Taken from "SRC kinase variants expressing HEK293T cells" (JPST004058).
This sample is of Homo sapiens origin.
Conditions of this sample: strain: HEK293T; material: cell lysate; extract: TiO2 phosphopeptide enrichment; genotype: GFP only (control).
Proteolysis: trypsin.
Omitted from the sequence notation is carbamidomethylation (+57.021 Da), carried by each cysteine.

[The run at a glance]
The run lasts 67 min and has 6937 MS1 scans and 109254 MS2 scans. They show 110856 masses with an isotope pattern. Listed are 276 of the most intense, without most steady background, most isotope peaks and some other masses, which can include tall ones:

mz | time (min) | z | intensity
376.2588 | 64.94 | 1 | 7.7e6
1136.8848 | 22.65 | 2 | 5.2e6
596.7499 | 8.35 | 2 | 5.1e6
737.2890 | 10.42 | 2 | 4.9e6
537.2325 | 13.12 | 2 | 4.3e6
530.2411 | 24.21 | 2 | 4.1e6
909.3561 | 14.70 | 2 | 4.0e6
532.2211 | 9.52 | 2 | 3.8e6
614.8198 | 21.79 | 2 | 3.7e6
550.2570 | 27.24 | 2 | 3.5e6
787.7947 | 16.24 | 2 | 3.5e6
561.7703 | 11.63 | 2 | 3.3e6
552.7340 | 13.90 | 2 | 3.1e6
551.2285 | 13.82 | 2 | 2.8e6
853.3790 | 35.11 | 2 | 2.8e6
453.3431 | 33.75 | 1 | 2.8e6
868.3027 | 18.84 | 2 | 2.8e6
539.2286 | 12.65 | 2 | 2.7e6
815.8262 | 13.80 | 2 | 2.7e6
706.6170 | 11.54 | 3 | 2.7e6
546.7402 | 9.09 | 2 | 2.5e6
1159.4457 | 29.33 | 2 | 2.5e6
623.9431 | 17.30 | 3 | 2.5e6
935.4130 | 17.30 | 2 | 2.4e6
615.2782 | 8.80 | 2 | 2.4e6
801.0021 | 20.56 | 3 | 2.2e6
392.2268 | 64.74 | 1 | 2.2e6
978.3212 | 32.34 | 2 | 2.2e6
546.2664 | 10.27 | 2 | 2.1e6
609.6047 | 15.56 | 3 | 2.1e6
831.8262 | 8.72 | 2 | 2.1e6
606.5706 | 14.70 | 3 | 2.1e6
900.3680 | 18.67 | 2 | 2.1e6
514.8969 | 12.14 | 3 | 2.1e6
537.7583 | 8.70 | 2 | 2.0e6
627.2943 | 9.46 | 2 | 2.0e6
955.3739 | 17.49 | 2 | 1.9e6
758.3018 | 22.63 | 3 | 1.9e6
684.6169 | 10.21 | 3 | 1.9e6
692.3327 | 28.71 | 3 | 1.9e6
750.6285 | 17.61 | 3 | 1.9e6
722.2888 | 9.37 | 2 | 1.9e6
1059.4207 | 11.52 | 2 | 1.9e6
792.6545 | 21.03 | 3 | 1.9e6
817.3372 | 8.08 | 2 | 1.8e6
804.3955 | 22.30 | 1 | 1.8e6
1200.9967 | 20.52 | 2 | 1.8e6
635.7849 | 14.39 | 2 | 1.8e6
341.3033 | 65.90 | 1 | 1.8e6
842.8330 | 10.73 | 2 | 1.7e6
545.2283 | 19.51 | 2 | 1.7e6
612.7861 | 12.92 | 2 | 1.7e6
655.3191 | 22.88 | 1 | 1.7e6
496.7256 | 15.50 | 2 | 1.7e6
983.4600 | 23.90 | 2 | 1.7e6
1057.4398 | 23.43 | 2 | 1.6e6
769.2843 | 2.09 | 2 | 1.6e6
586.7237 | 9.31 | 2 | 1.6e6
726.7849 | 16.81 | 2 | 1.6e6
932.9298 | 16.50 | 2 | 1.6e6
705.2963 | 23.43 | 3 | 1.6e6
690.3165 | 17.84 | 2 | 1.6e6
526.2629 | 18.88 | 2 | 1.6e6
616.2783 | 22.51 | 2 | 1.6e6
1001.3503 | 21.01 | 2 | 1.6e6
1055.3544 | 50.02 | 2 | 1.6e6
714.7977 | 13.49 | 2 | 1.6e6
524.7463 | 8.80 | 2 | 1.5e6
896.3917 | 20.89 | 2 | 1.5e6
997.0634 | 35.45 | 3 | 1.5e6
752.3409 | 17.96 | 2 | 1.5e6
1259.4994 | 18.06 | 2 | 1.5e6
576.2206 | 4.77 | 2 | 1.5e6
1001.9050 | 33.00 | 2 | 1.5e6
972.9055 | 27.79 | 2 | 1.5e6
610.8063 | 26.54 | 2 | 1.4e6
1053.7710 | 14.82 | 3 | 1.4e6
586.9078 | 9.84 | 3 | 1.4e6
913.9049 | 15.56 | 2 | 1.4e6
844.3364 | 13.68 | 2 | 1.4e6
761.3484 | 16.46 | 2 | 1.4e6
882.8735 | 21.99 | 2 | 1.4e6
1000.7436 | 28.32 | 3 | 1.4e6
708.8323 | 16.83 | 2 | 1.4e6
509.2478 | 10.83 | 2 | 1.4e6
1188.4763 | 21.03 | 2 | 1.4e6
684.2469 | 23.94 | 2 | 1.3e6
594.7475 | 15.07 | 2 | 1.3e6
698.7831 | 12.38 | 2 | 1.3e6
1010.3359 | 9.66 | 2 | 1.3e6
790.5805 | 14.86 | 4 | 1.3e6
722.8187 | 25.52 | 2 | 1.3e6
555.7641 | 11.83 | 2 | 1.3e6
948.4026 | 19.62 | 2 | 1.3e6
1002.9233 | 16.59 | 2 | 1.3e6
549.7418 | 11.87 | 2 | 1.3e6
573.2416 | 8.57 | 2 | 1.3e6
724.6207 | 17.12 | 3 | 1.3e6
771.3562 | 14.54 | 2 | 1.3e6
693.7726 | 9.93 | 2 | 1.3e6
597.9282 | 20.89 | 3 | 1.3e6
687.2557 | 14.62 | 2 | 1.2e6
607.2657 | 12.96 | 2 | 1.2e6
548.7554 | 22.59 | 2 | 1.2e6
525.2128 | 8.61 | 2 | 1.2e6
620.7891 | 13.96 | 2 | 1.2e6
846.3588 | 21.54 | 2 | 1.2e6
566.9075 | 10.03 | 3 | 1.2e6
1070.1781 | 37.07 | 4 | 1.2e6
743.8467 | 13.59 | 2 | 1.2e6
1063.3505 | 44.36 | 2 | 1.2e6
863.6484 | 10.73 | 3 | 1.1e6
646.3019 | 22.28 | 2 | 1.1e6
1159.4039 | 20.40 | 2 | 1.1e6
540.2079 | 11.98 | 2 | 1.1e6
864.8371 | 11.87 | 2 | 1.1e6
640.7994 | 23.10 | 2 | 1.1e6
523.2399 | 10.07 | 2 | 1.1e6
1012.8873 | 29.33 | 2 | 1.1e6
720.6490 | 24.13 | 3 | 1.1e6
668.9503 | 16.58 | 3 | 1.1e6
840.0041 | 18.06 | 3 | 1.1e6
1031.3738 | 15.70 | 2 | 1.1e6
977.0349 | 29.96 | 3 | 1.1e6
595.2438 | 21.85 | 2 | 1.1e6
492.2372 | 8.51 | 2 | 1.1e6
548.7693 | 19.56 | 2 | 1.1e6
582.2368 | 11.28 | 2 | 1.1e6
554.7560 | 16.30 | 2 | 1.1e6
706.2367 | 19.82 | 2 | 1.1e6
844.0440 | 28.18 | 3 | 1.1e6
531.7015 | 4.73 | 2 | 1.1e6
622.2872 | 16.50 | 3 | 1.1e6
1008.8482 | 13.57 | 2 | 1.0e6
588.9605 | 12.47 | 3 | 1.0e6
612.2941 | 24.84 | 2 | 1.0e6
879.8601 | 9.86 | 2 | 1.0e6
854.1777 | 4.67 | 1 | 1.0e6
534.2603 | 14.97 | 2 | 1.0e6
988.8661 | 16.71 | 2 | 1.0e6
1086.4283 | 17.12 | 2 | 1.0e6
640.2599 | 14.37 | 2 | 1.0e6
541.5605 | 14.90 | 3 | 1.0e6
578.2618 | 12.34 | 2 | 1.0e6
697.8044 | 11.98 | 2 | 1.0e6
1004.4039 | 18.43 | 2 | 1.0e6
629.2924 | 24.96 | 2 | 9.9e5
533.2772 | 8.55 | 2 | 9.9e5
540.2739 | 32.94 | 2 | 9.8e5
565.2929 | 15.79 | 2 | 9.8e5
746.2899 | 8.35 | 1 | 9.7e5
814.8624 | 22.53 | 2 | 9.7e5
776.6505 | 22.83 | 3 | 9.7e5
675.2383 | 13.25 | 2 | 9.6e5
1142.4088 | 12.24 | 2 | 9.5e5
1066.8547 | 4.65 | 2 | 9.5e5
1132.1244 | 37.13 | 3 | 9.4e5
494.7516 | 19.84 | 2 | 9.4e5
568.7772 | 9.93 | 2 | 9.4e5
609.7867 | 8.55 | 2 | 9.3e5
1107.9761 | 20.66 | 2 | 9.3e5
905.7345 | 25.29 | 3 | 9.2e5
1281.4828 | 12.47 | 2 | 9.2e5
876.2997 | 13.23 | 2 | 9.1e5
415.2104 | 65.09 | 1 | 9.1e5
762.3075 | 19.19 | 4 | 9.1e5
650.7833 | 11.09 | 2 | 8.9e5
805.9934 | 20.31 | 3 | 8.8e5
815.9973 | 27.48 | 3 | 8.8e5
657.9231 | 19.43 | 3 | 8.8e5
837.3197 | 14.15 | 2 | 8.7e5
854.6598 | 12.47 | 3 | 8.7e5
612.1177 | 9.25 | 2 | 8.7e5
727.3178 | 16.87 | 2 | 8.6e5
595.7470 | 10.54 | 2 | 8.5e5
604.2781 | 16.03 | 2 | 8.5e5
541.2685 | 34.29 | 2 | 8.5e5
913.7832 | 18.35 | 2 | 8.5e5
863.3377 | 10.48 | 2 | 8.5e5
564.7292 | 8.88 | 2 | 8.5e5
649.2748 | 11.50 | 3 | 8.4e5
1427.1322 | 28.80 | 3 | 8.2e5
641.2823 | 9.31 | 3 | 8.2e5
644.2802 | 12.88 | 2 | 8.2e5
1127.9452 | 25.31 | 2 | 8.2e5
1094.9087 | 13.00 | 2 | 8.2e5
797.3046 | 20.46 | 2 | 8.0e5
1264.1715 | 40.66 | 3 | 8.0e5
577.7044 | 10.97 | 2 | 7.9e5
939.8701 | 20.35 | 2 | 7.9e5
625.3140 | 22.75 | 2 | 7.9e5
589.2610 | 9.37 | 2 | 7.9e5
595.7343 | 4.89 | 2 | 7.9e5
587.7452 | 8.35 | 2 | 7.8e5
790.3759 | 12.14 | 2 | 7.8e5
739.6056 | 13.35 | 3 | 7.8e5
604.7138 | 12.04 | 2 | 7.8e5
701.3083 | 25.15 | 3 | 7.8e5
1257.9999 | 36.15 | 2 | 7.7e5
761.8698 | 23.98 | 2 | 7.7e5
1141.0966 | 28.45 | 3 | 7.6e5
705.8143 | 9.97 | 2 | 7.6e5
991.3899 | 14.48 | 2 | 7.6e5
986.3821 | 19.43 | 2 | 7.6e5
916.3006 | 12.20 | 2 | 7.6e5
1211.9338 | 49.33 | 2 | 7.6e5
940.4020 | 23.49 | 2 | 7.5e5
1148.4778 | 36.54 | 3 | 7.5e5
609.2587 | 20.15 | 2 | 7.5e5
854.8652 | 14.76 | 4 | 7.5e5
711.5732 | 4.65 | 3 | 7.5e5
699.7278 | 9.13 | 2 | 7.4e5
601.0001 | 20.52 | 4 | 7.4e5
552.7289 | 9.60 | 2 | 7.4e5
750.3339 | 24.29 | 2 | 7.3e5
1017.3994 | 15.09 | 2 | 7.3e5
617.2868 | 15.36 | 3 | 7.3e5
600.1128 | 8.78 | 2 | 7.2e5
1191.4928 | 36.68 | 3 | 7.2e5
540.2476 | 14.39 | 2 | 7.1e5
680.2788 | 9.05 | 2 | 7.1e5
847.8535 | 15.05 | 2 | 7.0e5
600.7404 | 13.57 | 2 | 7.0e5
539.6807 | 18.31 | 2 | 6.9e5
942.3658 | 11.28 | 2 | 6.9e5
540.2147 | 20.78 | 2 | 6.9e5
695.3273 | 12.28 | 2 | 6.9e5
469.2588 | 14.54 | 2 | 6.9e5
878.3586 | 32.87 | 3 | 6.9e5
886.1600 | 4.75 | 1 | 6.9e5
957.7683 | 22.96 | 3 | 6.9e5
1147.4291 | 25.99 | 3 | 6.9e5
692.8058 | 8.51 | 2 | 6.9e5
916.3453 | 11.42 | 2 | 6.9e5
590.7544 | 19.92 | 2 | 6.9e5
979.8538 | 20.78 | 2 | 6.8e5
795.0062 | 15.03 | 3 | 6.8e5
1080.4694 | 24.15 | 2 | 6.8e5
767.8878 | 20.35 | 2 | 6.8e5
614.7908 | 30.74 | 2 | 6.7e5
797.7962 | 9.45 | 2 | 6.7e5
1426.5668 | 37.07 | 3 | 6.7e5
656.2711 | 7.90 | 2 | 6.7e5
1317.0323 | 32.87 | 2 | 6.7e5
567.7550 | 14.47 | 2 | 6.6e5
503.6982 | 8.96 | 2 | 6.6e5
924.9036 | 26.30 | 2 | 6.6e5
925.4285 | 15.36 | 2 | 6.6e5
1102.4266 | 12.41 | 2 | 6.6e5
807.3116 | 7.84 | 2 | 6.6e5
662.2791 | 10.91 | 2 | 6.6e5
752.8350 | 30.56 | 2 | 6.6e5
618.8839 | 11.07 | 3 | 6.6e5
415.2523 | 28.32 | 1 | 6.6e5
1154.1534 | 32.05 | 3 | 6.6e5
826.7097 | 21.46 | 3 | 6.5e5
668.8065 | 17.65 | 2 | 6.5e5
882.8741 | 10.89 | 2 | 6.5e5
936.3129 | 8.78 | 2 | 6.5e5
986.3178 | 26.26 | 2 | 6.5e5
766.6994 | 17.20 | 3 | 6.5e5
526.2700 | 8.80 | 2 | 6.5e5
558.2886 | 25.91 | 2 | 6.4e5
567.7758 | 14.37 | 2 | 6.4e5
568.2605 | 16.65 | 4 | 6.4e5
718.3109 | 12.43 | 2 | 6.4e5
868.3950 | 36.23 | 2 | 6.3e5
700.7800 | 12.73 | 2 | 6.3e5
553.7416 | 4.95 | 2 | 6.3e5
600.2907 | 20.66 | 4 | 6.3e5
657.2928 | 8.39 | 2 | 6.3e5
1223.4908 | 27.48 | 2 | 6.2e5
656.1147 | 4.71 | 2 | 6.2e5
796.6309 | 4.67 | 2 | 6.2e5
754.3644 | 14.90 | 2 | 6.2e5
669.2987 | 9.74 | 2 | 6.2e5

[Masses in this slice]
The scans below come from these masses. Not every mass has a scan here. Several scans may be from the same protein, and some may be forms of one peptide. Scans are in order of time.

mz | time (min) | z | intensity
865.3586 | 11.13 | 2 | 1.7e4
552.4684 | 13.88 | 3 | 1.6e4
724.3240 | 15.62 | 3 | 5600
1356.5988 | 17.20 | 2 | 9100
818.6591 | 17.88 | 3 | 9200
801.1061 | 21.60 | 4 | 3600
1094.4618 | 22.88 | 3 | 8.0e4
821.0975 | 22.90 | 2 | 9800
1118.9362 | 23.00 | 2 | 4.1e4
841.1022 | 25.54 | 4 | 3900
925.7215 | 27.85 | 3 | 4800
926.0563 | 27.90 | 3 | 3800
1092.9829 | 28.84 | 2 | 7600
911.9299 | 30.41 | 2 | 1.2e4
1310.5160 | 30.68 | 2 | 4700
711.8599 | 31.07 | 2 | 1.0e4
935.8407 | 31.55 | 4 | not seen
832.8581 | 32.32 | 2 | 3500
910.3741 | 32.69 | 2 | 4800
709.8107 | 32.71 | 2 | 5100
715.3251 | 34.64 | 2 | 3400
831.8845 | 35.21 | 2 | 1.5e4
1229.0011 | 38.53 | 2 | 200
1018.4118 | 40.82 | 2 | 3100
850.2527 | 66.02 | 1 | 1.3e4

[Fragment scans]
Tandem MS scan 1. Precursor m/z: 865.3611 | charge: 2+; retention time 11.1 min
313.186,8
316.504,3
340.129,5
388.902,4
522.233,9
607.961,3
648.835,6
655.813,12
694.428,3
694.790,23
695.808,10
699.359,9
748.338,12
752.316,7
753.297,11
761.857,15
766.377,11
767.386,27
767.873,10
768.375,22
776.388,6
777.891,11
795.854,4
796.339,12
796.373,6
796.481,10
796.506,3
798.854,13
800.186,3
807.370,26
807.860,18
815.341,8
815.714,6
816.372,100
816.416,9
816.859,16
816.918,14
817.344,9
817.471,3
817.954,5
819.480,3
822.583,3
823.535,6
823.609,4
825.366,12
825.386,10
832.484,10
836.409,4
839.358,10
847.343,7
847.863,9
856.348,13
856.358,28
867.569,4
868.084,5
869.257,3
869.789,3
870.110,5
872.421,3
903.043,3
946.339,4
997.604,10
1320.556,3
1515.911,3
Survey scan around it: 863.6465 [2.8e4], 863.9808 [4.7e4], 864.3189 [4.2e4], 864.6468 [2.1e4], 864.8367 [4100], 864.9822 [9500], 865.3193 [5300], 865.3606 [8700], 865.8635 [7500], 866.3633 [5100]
Top candidate: HSDSIARS(ph)PCKS(ph)PK, 50%; else HSDS(ph)IARSPCKS(ph)PK, 20%; else HS(ph)DSIARSPCKS(ph)PK, 15%
Too few site-determining ions to place the modification firmly.
From: Serine/arginine-rich splicing factor 12 (SRSF12, Q8WXF0)
Explained peaks for the leading candidate: 796.339 = y6; 695.808 = y11²⁺; 340.129 = b3; 767.386 = b7; 313.186 = y3-H3PO4; 522.233 = b5-H2O; 836.409 = b8-H3PO4; 694.790 = b12-H3PO4²⁺; 816.372 = precursor-H3PO4²⁺; 856.358 = precursor-H2O²⁺

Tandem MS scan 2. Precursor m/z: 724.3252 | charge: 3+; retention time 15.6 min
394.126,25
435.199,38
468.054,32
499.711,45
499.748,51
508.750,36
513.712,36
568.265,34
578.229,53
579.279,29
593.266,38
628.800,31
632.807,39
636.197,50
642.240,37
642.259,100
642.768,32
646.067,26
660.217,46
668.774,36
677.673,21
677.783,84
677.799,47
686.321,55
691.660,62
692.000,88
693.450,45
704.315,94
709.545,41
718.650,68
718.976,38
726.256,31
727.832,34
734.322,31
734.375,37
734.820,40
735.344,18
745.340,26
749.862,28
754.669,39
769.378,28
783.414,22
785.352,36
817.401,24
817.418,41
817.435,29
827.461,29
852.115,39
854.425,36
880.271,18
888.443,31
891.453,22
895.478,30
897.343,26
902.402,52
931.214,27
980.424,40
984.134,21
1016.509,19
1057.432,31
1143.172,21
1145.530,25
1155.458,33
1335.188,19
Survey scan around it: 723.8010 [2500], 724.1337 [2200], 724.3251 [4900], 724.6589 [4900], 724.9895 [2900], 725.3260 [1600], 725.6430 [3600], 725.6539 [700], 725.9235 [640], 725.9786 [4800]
Top candidate: KKEENS(ph)TEEQALEDQNAK, 70%; else KKEENST(ph)EEQALEDQNAK, 20%
Too few site-determining ions to place the modification firmly.
From: Something about silencing protein 10 (UTP3, Q9NQZ2)
Explained peaks for the leading candidate: 704.315 = y6; 817.401 = y7; 888.443 = y8; 1016.509 = y9; 508.750 = y9²⁺; 1145.530 = y10; 513.712 = b8²⁺; 1155.458 = b9; 578.229 = b9²⁺; 642.259 = b10²⁺; 677.783 = b11²⁺; 734.322 = b12²⁺; 686.321 = y6-H2O; 499.748 = y9-H2O²⁺; 593.266 = b10-H3PO4²⁺; 628.800 = b11-H3PO4²⁺; 668.774 = b11-H2O²⁺; 749.862 = b13-H3PO4²⁺; 691.660 = precursor-H3PO4³⁺; 718.650 = precursor-NH3³⁺; 692.000 = precursor-H3PO4³⁺ isotope; 734.820 = b12²⁺ isotope

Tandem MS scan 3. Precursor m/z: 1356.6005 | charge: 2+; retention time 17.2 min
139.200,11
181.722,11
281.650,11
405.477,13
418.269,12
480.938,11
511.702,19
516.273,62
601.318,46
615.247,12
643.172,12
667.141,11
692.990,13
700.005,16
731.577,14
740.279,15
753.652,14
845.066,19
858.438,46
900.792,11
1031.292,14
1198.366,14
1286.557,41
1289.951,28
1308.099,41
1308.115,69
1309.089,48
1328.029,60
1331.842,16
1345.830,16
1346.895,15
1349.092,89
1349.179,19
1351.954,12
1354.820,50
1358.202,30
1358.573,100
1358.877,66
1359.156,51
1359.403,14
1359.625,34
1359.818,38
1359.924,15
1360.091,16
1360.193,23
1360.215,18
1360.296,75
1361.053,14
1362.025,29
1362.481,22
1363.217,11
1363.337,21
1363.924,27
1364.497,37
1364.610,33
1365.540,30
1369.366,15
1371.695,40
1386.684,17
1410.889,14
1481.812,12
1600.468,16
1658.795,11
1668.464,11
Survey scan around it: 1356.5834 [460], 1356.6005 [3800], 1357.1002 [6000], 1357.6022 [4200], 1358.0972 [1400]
Top candidate: T(ph)EIKEEEDQPSTSATQSSPAPGQSK, 45%; else TEIKEEEDQPSTS(ph)ATQSSPAPGQSK, 5%; else another sequence or form, 50%
Too few site-determining ions to place the modification firmly.
From: Histone acetyltransferase p300 (EP300, Q09472), if the peptide is right
Explained peaks for the leading candidate: 516.273 = y5; 858.438 = y9; 1658.795 = y17

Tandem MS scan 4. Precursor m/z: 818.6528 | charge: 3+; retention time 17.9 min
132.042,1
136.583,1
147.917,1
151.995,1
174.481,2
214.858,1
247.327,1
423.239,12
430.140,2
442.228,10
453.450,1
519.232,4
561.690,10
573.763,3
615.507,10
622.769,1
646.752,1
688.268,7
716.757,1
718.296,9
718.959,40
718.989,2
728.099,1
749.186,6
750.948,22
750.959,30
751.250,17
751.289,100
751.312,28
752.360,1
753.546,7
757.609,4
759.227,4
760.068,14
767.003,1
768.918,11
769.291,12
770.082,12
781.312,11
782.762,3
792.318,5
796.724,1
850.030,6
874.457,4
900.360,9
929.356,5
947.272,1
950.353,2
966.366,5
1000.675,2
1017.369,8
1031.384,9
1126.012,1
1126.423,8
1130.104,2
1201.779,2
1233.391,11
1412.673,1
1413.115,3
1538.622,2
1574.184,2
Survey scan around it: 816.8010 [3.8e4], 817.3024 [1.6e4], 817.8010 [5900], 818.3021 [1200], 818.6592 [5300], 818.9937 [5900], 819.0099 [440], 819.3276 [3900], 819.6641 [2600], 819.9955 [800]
Top candidate: no peptide assigned

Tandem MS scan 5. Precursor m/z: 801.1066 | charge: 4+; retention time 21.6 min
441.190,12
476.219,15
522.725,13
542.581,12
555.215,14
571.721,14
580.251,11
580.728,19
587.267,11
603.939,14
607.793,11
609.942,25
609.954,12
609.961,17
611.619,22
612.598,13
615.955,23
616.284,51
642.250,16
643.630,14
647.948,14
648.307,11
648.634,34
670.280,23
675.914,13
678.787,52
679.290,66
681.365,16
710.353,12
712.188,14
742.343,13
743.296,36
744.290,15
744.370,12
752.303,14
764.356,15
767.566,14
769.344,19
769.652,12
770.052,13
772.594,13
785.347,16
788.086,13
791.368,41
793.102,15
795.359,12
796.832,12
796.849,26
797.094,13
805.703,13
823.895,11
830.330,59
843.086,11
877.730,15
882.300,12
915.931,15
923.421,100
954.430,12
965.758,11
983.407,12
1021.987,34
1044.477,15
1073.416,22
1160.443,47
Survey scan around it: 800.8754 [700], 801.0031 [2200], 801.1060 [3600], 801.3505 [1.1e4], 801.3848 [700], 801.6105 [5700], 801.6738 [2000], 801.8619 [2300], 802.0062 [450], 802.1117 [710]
Top candidate: SPSPSSPAAVNHHSSSDISPVSNESTSSS(ph)PGK, 70%; else SPSPSSPAAVNHHSSSDISPVSNESTSS(ph)SPGK, 15%; else another sequence or form, 15%
Too few site-determining ions to place the modification firmly.
From: Peroxisomal membrane protein PEX14 (PEX14, O75381)
Explained peaks for the leading candidate: 555.215 = y5; 642.250 = y6; 743.296 = y7; 830.330 = y8; 1073.416 = y10; 1160.443 = y11; 580.728 = y11²⁺; 678.787 = y13²⁺; 923.421 = b19²⁺; 615.955 = b19³⁺; 648.307 = b20³⁺; 791.368 = b24³⁺; 571.721 = y11-H2O²⁺; 670.280 = y13-NH3²⁺; 764.356 = b9-H2O; 796.849 = precursor-NH3⁴⁺; 616.284 = b19³⁺ isotope; 679.290 = y13²⁺ isotope; 797.094 = precursor-NH3⁴⁺ isotope

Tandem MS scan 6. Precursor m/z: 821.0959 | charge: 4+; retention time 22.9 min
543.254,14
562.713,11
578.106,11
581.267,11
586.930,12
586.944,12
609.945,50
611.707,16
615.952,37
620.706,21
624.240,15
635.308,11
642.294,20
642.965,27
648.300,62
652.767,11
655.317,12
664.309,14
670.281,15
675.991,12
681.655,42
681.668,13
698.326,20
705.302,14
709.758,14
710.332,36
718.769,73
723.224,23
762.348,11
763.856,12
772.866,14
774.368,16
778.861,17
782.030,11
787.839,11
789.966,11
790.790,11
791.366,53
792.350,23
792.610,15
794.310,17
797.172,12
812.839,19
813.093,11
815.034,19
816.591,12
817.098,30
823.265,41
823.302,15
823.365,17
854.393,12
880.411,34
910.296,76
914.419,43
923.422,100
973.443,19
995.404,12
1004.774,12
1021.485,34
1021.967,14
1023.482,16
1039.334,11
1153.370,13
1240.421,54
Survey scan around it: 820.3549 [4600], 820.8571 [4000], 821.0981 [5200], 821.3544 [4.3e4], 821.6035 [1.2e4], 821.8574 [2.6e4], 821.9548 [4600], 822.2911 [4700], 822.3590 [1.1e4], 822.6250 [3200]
Top candidate: SPSPSSPAAVNHHSSSDISPVSNESTSS(ph)S(ph)PGK, 45%; else SPSPSSPAAVNHHSSSDISPVSNESTS(ph)SS(ph)PGK, 25%; else SPSPSSPAAVNHHSSSDISPVSNESTS(ph)S(ph)SPGK, 10%; else another sequence or form, 20%
Too few site-determining ions to place the modification firmly.
From: Peroxisomal membrane protein PEX14 (PEX14, O75381)
Explained peaks for the leading candidate: 823.265 = y7; 910.296 = y8; 1039.334 = y9; 1153.370 = y10; 1240.421 = y11; 620.706 = y11²⁺; 718.769 = y13²⁺; 635.308 = b13²⁺; 823.365 = b17²⁺; 586.944 = b18³⁺; 923.422 = b19²⁺; 615.952 = b19³⁺; 648.300 = b20³⁺; 1021.485 = b21²⁺; 710.332 = b22³⁺; 791.366 = b24³⁺; 624.240 = y6-H3PO4; 611.707 = y11-H2O²⁺; 709.758 = y13-H2O²⁺; 914.419 = b19-H2O²⁺; 816.591 = precursor-H2O⁴⁺

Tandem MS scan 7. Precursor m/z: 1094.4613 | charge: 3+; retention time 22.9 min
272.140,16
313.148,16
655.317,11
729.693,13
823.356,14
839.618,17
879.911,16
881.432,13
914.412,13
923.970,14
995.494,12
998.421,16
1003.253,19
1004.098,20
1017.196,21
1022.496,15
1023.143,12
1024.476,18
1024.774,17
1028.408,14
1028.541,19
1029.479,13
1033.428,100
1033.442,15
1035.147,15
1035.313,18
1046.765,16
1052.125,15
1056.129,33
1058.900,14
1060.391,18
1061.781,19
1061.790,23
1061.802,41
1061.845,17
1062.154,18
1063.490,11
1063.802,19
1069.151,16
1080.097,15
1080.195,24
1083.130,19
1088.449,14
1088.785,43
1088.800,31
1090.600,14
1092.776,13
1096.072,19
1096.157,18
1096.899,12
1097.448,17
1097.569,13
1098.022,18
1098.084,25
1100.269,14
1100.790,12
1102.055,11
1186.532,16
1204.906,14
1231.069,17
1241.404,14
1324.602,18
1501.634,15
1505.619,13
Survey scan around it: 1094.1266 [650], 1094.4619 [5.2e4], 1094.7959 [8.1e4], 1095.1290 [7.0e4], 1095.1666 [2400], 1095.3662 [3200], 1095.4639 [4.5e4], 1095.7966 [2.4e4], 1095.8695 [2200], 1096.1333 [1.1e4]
Top candidate: SPSPSSPAAVNHHSSSDIS(ph)PVSNESTSSS(ph)PGK, 10%; else SPSPSSPAAVNHHSSSDIS(ph)PVS(ph)NESTSSSPGK, 5%; else SPSPSSPAAVNHHSSSDIS(ph)PVSNES(ph)TSSSPGK, 5%; else SPSPSSPAAVNHHSSSDIS(ph)PVSNESTSS(ph)SPGK, 5%; else another sequence or form, 75%
Too few site-determining ions to place the modification firmly.
From: Peroxisomal membrane protein PEX14 (PEX14, O75381), if the peptide is right
Explained peaks for the leading candidate: 1505.619 = y29²⁺; 881.432 = b10; 995.494 = b11; 823.356 = b17²⁺; 879.911 = b18²⁺; 914.412 = b19-H3PO4²⁺; 1061.802 = precursor-H3PO4³⁺; 1088.449 = precursor-H2O³⁺; 1088.785 = precursor-NH3³⁺

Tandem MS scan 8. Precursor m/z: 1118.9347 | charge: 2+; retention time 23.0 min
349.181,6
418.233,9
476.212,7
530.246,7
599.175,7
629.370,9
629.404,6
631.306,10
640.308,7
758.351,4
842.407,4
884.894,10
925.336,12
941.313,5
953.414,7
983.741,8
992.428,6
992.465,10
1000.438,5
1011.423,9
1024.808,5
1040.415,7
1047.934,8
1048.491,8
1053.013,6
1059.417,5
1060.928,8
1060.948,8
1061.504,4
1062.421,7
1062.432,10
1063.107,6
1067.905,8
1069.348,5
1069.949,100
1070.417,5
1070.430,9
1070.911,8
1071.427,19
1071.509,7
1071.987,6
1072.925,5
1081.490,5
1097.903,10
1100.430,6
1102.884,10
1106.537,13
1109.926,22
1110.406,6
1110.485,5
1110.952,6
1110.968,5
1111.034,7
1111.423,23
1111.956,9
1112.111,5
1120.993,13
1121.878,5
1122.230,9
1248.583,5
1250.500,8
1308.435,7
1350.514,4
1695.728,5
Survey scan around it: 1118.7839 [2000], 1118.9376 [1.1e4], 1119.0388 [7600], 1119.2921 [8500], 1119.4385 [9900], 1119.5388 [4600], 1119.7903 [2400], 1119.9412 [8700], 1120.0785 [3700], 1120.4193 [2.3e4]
Top candidate: DS(ph)TSQHDDDNISTTSGFSSR, 35%; else DSTS(ph)QHDDDNISTTSGFSSR, 25%; else DST(ph)SQHDDDNISTTSGFSSR, 15%; else DSTSQHDDDNIS(ph)TTSGFSSR, 10%
Too few site-determining ions to place the modification firmly.
From: Nuclear pore complex protein Nup153 (NUP153, P49790)
Explained peaks for the leading candidate: 349.181 = y3; 640.308 = y6; 842.407 = y8; 599.175 = b5; 1308.435 = b11; 1069.949 = precursor-H3PO4²⁺; 1109.926 = precursor-H2O²⁺; 1110.406 = precursor-NH3²⁺

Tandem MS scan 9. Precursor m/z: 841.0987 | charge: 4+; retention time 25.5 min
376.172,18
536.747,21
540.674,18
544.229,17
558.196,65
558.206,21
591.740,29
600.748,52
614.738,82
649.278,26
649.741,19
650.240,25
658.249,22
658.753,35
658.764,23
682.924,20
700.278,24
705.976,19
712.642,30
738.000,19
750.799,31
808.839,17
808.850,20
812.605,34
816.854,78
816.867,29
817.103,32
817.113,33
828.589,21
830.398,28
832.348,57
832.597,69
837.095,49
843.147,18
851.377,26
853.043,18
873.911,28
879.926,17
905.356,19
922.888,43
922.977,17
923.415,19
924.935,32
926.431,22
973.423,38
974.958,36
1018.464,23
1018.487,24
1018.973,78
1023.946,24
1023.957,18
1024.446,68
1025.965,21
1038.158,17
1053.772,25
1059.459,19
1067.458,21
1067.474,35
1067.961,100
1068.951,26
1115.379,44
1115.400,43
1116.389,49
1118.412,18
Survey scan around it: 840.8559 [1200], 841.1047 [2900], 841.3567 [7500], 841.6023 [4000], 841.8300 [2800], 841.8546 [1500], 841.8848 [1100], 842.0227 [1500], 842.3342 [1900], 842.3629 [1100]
Top candidate: DSTSQHDDDNISTTSGFS(ph)SRAS(ph)DKDITVSK, 10%; else DSTSQHDDDNISTTSGFSS(ph)RAS(ph)DKDITVSK, 10%; else DSTSQHDDDNISTTSGFS(ph)S(ph)RASDKDITVSK, 10%; else DSTSQHDDDNISTTSGFS(ph)SRASDKDITVS(ph)K, 10%; else another sequence or form, 60%
Too few site-determining ions to place the modification firmly.
From: Nuclear pore complex protein Nup153 (NUP153, P49790), if the peptide is right
Explained peaks for the leading candidate: 536.747 = y9²⁺; 922.888 = y16²⁺; 973.423 = y17²⁺; 649.278 = y17³⁺; 1023.946 = y18²⁺; 1067.458 = y19²⁺; 1053.772 = y28³⁺; 1115.379 = b10; 558.196 = b10²⁺; 614.738 = b11²⁺; 658.249 = b12²⁺; 830.398 = y15-H3PO4²⁺; 873.911 = y16-H3PO4²⁺; 974.958 = y18-H3PO4²⁺; 1018.464 = y19-H3PO4²⁺; 649.741 = b12-NH3²⁺; 750.799 = b14-NH3²⁺; 558.206 = internal FS(ph)SR; 650.240 = b12-NH3²⁺ isotope; 658.753 = b12²⁺ isotope; 1116.389 = b10 isotope

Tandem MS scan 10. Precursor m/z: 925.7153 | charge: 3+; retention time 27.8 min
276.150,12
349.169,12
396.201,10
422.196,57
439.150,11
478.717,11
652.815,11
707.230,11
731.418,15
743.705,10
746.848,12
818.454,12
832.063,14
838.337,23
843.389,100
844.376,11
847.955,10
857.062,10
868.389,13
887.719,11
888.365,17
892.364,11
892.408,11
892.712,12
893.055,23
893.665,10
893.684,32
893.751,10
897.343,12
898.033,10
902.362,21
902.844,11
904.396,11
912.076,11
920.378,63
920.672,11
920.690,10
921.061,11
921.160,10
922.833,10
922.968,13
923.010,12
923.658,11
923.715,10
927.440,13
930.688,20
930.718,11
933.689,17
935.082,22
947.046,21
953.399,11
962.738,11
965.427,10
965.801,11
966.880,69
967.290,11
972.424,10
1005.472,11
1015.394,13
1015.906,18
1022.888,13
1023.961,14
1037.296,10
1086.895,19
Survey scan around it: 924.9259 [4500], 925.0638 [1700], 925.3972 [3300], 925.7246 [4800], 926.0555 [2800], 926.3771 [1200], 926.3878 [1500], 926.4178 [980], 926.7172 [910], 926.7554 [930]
Top candidate: RYGLLQSSDNS(ph)EDEEEPPDNADSK, 45%; else RYGLLQSS(ph)DNSEDEEEPPDNADSK, 45%; else another sequence or form, 10%
Too few site-determining ions to place the modification firmly.
From: SCL-interrupting locus protein (STIL, Q15468)
Explained peaks for the leading candidate: 349.169 = y3; 843.389 = y8; 422.196 = y8²⁺; 972.424 = y9; 1086.895 = y19²⁺; 731.418 = b6; 818.454 = b7; 902.362 = b15²⁺; 966.880 = b16²⁺; 1015.394 = b17²⁺; 893.055 = precursor-H3PO4³⁺

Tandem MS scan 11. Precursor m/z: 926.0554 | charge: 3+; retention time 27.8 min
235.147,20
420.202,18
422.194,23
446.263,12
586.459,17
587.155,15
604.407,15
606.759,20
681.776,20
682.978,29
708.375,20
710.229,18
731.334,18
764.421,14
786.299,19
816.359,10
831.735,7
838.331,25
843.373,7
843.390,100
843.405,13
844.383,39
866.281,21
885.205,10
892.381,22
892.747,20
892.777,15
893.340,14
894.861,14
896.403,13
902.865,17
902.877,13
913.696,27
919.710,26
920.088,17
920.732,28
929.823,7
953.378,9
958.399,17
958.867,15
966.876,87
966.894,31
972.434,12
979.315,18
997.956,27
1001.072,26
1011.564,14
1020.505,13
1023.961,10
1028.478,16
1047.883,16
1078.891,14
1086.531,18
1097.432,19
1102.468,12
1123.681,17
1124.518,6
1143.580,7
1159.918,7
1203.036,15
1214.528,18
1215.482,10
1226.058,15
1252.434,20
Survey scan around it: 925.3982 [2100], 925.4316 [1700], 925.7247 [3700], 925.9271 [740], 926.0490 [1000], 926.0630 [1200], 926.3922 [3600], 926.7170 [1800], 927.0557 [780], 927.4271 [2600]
Top candidate: unassigned

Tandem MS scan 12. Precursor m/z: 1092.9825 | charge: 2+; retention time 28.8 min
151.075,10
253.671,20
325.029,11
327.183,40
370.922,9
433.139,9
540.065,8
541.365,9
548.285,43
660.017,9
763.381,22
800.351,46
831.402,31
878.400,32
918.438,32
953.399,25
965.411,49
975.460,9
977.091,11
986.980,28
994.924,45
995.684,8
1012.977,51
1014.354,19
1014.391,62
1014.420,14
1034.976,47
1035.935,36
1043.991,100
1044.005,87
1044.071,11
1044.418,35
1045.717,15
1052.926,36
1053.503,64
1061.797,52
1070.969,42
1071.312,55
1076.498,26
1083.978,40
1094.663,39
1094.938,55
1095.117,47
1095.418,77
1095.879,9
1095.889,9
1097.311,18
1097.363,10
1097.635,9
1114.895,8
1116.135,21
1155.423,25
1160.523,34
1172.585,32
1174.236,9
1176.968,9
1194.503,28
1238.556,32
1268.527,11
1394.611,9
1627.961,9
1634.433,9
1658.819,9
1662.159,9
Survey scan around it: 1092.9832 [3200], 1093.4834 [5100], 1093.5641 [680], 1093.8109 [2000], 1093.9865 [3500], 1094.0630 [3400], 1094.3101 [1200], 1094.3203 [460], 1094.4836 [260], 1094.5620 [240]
Top candidate: S(ph)LGGESSGGTTPVGSFHTEAAR, 50%; else another sequence or form, 50%
From: Rho guanine nucleotide exchange factor 11 (ARHGEF11, O15085), if the peptide is right
Explained peaks: 831.402 = y7; 918.438 = y8; 975.460 = y9; 1014.391 = b11; 1043.991 = precursor-H3PO4²⁺; 1083.978 = precursor-H2O²⁺

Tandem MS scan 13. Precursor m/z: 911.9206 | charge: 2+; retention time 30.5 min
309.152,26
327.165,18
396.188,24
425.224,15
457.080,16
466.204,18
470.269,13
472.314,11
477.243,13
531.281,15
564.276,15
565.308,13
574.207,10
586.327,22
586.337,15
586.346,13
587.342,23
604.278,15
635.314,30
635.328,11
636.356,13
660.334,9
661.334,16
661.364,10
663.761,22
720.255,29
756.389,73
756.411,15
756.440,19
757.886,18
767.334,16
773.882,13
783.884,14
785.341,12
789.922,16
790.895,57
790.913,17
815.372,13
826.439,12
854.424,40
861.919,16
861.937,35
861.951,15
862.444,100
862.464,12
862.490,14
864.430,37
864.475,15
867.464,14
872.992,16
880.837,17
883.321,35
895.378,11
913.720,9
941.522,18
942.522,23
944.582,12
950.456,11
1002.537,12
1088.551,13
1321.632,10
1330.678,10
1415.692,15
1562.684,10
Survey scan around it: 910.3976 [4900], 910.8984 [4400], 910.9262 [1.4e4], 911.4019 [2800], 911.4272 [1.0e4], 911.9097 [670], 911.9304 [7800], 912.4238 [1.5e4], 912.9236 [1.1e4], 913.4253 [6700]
Top candidate: AAS(ph)PPASASDLIEQQQK as its M+2 isotope, 85%; else another sequence or form, 15%
From: Striatin-interacting protein 1 (STRIP1, Q5VSL9)
Explained peaks: 531.281 = y4; 660.334 = y5; 1088.551 = y9; 756.389 = y14²⁺; 790.895 = y15-H3PO4²⁺; 309.152 = b4-H3PO4; 477.243 = b6-H3PO4; 564.276 = b7-H3PO4; 635.314 = b8-H3PO4; 950.456 = b11-H3PO4; 861.937 = precursor-H3PO4²⁺; 327.165 = internal PASA; 661.334 = y5 isotope; 862.444 = precursor-H3PO4²⁺ isotope

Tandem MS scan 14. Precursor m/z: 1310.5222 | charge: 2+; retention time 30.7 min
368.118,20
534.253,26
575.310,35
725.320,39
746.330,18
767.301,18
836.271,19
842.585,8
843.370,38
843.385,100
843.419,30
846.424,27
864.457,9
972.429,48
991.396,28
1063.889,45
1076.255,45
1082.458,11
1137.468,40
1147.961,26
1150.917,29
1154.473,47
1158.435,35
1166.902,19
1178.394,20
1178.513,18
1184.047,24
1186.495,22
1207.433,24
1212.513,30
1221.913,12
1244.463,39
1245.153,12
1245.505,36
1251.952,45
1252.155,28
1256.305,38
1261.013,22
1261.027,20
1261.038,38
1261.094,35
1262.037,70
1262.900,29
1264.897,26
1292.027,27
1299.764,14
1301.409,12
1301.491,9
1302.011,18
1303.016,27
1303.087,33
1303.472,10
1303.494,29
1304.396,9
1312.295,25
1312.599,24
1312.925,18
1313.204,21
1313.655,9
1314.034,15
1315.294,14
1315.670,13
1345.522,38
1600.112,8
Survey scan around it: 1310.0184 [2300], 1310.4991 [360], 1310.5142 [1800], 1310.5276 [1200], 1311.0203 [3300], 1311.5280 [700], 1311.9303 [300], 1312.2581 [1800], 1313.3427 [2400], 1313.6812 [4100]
Top candidate: YGLLQS(ph)SDNSEDEEEPPDNADSK as its M+1 isotope, 45%; else YGLLQSS(ph)DNSEDEEEPPDNADSK as its M+1 isotope, 30%; else YGLLQSSDNS(ph)EDEEEPPDNADSK as its M+1 isotope, 15%
Too few site-determining ions to place the modification firmly.
From: SCL-interrupting locus protein (STIL, Q15468)
Explained peaks for the leading candidate: 534.253 = y5; 746.330 = y7; 843.385 = y8; 972.429 = y9; 1345.522 = y12; 575.310 = b5; 1212.513 = y11-H2O; 1261.027 = precursor-H3PO4²⁺; 1301.491 = precursor-NH3²⁺

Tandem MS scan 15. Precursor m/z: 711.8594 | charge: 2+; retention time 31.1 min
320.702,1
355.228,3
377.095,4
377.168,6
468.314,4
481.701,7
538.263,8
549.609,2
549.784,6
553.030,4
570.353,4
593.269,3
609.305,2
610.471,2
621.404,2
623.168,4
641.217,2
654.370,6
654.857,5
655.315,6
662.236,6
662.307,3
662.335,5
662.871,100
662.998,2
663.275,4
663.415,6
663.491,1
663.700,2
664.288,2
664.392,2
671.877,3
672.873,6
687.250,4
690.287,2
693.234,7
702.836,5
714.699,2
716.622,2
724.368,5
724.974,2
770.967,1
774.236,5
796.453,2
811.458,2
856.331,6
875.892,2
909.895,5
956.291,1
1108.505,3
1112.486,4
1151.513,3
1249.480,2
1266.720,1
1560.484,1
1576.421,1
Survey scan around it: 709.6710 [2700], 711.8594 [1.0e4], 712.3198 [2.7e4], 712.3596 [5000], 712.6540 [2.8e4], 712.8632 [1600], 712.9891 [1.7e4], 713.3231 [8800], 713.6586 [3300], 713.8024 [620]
Top candidate: LLQLVEDRGS(ph)GR, 99%
From: Probable ATP-dependent RNA helicase DDX5 (DDX5, P17844)
Explained peaks: 856.331 = y7; 655.315 = y11²⁺; 355.228 = b3; 468.314 = b4; 811.458 = b7; 549.784 = y10-H3PO4²⁺; 662.871 = precursor-H3PO4²⁺

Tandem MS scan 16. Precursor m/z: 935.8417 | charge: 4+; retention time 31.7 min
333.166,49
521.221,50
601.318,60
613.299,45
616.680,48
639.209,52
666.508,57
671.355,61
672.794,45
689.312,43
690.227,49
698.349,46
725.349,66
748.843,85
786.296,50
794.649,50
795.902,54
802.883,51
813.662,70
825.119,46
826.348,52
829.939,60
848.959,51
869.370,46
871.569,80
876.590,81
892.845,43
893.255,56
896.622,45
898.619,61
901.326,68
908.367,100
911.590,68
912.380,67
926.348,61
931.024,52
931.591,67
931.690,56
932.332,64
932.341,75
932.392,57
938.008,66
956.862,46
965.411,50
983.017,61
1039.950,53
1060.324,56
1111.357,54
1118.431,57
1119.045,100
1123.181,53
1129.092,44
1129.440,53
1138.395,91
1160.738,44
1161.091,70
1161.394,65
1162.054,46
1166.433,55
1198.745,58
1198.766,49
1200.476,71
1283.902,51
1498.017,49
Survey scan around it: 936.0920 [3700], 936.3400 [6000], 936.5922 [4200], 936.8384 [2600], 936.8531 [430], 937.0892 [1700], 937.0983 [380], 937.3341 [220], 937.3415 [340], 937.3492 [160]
Top candidate: unassigned

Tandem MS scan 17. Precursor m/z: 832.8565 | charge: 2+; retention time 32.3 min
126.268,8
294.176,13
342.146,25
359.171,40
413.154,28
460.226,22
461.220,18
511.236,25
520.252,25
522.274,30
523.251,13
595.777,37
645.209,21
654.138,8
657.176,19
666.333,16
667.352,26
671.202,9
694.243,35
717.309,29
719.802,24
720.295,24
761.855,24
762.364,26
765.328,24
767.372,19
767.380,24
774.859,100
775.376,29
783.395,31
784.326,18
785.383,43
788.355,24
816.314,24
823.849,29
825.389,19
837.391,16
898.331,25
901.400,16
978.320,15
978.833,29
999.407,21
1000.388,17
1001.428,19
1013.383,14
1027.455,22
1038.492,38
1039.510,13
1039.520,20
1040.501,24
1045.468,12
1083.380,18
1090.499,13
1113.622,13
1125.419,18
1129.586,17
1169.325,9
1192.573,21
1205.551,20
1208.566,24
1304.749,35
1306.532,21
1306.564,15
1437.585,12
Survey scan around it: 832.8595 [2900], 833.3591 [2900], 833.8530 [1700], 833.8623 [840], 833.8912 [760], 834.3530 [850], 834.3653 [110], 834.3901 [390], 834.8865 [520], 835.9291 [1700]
Top candidate: VQMTS(ph)PSSTGSPMFK, 95%
From: Nuclear pore complex protein Nup153 (NUP153, P49790)
Explained peaks: 294.176 = y2; 522.274 = y4; 666.333 = y6; 767.372 = y7; 1038.492 = y10; 1306.532 = y12; 1437.585 = y13; 359.171 = b3; 460.226 = b4; 898.331 = b8; 837.391 = y8-NH3; 511.236 = y10-NH3²⁺; 1208.566 = y12-H3PO4; 342.146 = b3-NH3; 901.400 = b9-H3PO4; 1045.468 = b11-H3PO4; 1125.419 = b11-H2O; 823.849 = precursor-H2O²⁺

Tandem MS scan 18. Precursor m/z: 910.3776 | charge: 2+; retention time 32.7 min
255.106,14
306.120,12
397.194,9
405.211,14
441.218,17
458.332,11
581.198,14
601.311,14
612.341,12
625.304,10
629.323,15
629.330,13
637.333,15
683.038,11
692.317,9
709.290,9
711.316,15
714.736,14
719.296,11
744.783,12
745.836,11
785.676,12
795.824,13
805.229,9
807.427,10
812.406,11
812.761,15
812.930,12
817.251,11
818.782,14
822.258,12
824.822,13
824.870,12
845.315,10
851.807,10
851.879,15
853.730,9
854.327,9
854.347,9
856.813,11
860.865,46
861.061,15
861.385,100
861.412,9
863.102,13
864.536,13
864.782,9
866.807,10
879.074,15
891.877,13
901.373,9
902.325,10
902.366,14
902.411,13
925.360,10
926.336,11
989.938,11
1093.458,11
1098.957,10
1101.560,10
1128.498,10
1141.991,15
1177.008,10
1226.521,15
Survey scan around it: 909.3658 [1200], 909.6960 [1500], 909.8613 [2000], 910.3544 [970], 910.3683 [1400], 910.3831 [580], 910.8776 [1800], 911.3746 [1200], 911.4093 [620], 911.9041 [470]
Top candidate: TRNS(ph)GIWES(ph)PELDR, 60%; else T(ph)RNSGIWES(ph)PELDR, 30%
Too few site-determining ions to place the modification firmly.
From: Rho guanine nucleotide exchange factor 11 (ARHGEF11, O15085)
Explained peaks for the leading candidate: 629.323 = y5; 925.360 = y7; 709.290 = b6; 441.218 = b4-H3PO4; 1093.458 = b9-H3PO4; 861.385 = precursor-H3PO4²⁺; 901.373 = precursor-H2O²⁺

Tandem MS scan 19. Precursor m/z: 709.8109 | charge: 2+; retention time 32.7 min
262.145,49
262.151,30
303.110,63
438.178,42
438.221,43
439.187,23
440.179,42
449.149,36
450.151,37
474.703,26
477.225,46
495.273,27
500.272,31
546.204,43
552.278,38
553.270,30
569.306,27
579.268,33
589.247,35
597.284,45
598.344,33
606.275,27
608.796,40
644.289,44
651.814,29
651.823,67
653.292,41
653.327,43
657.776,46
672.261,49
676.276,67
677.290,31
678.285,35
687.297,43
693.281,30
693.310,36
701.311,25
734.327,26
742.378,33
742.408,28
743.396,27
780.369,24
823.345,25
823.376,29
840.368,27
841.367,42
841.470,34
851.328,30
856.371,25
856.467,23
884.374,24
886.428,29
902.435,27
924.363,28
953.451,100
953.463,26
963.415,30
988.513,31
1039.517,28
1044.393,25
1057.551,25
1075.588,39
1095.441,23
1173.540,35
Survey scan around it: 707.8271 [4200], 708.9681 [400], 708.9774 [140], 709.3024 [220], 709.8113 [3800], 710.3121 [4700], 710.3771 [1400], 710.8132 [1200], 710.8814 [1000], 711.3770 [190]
Top candidate: NMGYLNSS(ph)PLSR, 90%; else NMGYLNS(ph)SPLSR, 5%
Too few site-determining ions to place the modification firmly.
From: Cilia- and flagella-associated protein 97 (CFAP97, Q9P2B7)
Explained peaks for the leading candidate: 262.151 = y2; 840.368 = y7; 953.451 = y8; 477.225 = y8²⁺; 1173.540 = y10; 303.110 = b3; 579.268 = b5; 693.310 = b6; 1044.393 = b9; 742.378 = y7-H3PO4; 823.345 = y7-NH3; 644.289 = y11-NH3²⁺; 449.149 = b4-NH3; 676.276 = b6-NH3; 701.311 = precursor-NH3²⁺

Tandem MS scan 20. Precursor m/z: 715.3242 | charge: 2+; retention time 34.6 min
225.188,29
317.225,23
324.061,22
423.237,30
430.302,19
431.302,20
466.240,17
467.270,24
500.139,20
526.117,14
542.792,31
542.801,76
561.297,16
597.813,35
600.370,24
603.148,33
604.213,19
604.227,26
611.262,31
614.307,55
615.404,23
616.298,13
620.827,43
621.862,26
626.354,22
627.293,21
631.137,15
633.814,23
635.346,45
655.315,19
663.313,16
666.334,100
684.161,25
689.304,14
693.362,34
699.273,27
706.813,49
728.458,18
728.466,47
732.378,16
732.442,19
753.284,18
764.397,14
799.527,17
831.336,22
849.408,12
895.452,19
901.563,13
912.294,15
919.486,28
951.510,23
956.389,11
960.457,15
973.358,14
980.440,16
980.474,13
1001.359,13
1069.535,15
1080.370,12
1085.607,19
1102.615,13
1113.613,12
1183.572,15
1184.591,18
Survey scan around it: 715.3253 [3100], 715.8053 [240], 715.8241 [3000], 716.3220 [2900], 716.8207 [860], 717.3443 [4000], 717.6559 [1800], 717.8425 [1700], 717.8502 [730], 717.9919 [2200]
Top candidate: S(ph)CSDTALNAIVAK, 70%; else SCS(ph)DTALNAIVAK, 15%; else another sequence or form, 15%
Too few site-determining ions to place the modification firmly.
From: Cerebellar degeneration-related protein 2-like (CDR2L, Q86X02)
Explained peaks for the leading candidate: 430.302 = y4; 728.466 = y7; 1102.615 = y11; 631.137 = b5; 542.801 = y11-H2O²⁺; 604.213 = b6-H3PO4; 684.161 = b6-H2O; 831.336 = b8-H3PO4; 912.294 = b8-NH3; 603.148 = a5; 666.334 = precursor-H3PO4²⁺; 706.813 = precursor-NH3²⁺

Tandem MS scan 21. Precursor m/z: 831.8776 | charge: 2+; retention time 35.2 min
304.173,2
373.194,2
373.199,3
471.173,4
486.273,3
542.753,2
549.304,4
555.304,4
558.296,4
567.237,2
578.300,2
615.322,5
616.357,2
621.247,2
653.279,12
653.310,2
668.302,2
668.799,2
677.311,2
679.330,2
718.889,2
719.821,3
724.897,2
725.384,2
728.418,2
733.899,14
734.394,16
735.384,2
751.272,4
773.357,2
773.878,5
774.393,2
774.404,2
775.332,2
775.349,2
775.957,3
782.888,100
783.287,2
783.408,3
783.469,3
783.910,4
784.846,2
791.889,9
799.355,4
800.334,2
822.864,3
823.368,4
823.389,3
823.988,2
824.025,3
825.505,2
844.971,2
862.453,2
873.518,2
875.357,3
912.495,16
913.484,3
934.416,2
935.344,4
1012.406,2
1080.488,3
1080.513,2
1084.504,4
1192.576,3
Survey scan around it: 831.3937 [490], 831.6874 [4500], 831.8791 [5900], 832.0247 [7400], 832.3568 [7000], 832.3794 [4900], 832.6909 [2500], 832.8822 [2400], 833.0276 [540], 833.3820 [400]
Top candidate: RFS(ph)LS(ph)PSLGPQASR, 99%
From: Protein FAM53C (FAM53C, Q9NYF3)
Explained peaks: 558.296 = y5; 615.322 = y6; 728.418 = y7; 912.495 = y9; 1192.576 = y11; 304.173 = b2; 471.173 = b3; 751.272 = b5; 935.344 = b7; 373.199 = b3-H3PO4; 486.273 = b4-H3PO4; 567.237 = b4-NH3; 653.279 = b5-H3PO4; 782.888 = precursor-H3PO4²⁺; 822.864 = precursor-H2O²⁺; 823.368 = precursor-NH3²⁺

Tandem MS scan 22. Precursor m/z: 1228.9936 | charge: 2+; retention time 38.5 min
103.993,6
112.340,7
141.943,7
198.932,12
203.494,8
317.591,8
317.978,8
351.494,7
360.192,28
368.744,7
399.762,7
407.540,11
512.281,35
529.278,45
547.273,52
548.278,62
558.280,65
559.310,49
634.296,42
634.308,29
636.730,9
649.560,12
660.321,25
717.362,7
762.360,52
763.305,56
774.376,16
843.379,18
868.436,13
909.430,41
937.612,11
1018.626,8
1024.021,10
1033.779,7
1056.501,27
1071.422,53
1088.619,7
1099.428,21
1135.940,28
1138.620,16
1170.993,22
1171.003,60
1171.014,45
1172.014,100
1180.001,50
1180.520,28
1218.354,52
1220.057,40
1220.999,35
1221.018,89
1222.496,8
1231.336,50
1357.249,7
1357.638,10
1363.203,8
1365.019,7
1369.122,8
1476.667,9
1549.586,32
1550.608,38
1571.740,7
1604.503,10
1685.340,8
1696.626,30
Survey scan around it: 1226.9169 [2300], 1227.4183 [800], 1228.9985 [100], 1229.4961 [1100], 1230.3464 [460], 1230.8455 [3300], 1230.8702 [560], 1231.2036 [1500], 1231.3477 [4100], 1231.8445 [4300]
Top candidate: SVELEES(ph)STDEDFFQSSTDPK, 40%; else SVELEESS(ph)TDEDFFQSSTDPK, 30%; else SVELEESST(ph)DEDFFQSSTDPK, 15%; else another sequence or form, 15%
Too few site-determining ions to place the modification firmly.
From: Serine/threonine-protein kinase LMTK2 (LMTK2, Q8IWU2)
Explained peaks for the leading candidate: 547.273 = y5; 634.308 = y6; 762.360 = y7; 909.430 = y8; 1056.501 = y9; 1071.422 = y18²⁺; 1135.940 = y19²⁺; 558.280 = b5; 843.379 = b8-H3PO4; 1180.001 = precursor-H3PO4²⁺

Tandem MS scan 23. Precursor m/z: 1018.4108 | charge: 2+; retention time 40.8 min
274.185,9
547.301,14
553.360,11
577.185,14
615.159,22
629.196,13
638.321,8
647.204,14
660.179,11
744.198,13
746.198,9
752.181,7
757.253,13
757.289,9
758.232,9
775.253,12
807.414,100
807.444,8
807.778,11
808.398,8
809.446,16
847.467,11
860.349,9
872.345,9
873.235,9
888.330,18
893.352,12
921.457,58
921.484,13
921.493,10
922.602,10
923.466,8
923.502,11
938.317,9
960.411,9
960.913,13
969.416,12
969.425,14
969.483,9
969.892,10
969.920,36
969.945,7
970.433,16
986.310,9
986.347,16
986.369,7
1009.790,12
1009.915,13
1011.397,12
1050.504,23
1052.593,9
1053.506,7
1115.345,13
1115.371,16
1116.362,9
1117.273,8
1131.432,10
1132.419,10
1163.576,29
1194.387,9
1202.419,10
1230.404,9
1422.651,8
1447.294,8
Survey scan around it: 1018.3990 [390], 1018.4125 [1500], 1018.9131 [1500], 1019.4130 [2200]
Top candidate: NS(ph)SMDEEIENPYWSVR, 50%; else NSS(ph)MDEEIENPYWSVR, 45%
Too few site-determining ions to place the modification firmly.
From: Dixin (DIXDC1, Q155Q3)
Explained peaks for the leading candidate: 274.185 = y2; 547.301 = y4; 807.414 = y6; 921.457 = y7; 1050.504 = y8; 1163.576 = y9; 615.159 = b5; 744.198 = b6; 873.235 = b7; 986.310 = b8; 1115.371 = b9; 775.253 = b7-H3PO4; 888.330 = b8-H3PO4; 1131.432 = b10-H3PO4; 969.425 = precursor-H3PO4²⁺; 1009.915 = precursor-NH3²⁺

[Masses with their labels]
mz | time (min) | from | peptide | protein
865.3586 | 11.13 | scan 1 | HSDSIARS(ph)PCKS(ph)PK (site uncertain) | SRSF12
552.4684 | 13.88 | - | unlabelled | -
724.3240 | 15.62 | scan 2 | KKEENS(ph)TEEQALEDQNAK (site uncertain) | UTP3
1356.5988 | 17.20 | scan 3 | T(ph)EIKEEEDQPSTSATQSSPAPGQSK (only a guess) | EP300, if the peptide is right
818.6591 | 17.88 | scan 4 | unlabelled | -
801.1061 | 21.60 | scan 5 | SPSPSSPAAVNHHSSSDISPVSNESTSSS(ph)PGK (site uncertain) | PEX14
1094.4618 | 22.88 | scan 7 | SPSPSSPAAVNHHSSSDIS(ph)PVSNESTSSS(ph)PGK (only a guess) | PEX14, if the peptide is right
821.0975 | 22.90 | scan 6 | SPSPSSPAAVNHHSSSDISPVSNESTSS(ph)S(ph)PGK (site uncertain) | PEX14
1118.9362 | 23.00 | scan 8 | DS(ph)TSQHDDDNISTTSGFSSR (site uncertain) | NUP153
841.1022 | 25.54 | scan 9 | DSTSQHDDDNISTTSGFS(ph)SRAS(ph)DKDITVSK (only a guess) | NUP153, if the peptide is right
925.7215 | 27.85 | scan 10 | RYGLLQSSDNS(ph)EDEEEPPDNADSK (site uncertain) | STIL
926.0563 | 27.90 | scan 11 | unlabelled | -
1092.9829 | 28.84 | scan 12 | S(ph)LGGESSGGTTPVGSFHTEAAR (uncertain) | ARHGEF11, if the peptide is right
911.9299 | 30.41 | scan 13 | AAS(ph)PPASASDLIEQQQK as its M+2 isotope | STRIP1
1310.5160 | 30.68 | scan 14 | YGLLQS(ph)SDNSEDEEEPPDNADSK as its M+1 isotope (site uncertain) | STIL
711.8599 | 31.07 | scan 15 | LLQLVEDRGS(ph)GR | DDX5
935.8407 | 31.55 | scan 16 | unlabelled | -
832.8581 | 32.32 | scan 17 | VQMTS(ph)PSSTGSPMFK | NUP153
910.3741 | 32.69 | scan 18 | TRNS(ph)GIWES(ph)PELDR (site uncertain) | ARHGEF11
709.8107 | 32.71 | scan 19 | NMGYLNSS(ph)PLSR (site uncertain) | CFAP97
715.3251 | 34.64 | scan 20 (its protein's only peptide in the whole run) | S(ph)CSDTALNAIVAK (site uncertain) | CDR2L (rests on one peptide)
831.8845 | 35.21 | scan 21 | RFS(ph)LS(ph)PSLGPQASR | FAM53C
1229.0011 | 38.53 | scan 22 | SVELEES(ph)STDEDFFQSSTDPK (site uncertain) | LMTK2
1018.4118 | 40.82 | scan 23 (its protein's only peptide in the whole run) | NS(ph)SMDEEIENPYWSVR (site uncertain) | DIXDC1 (rests on one peptide)
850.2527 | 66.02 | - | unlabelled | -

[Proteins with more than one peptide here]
- Scans 8 and 17: 2 peptides of Nuclear pore complex protein Nup153 (NUP153, P49790). These scans cover residues 171-190 and 512-526 of its 1475 residues. Scan 9 may belong here too.
- Scans 10 and 14: 2 peptides of SCL-interrupting locus protein (STIL, Q15468). These scans cover residues 1125-1148 of its 1287 residues.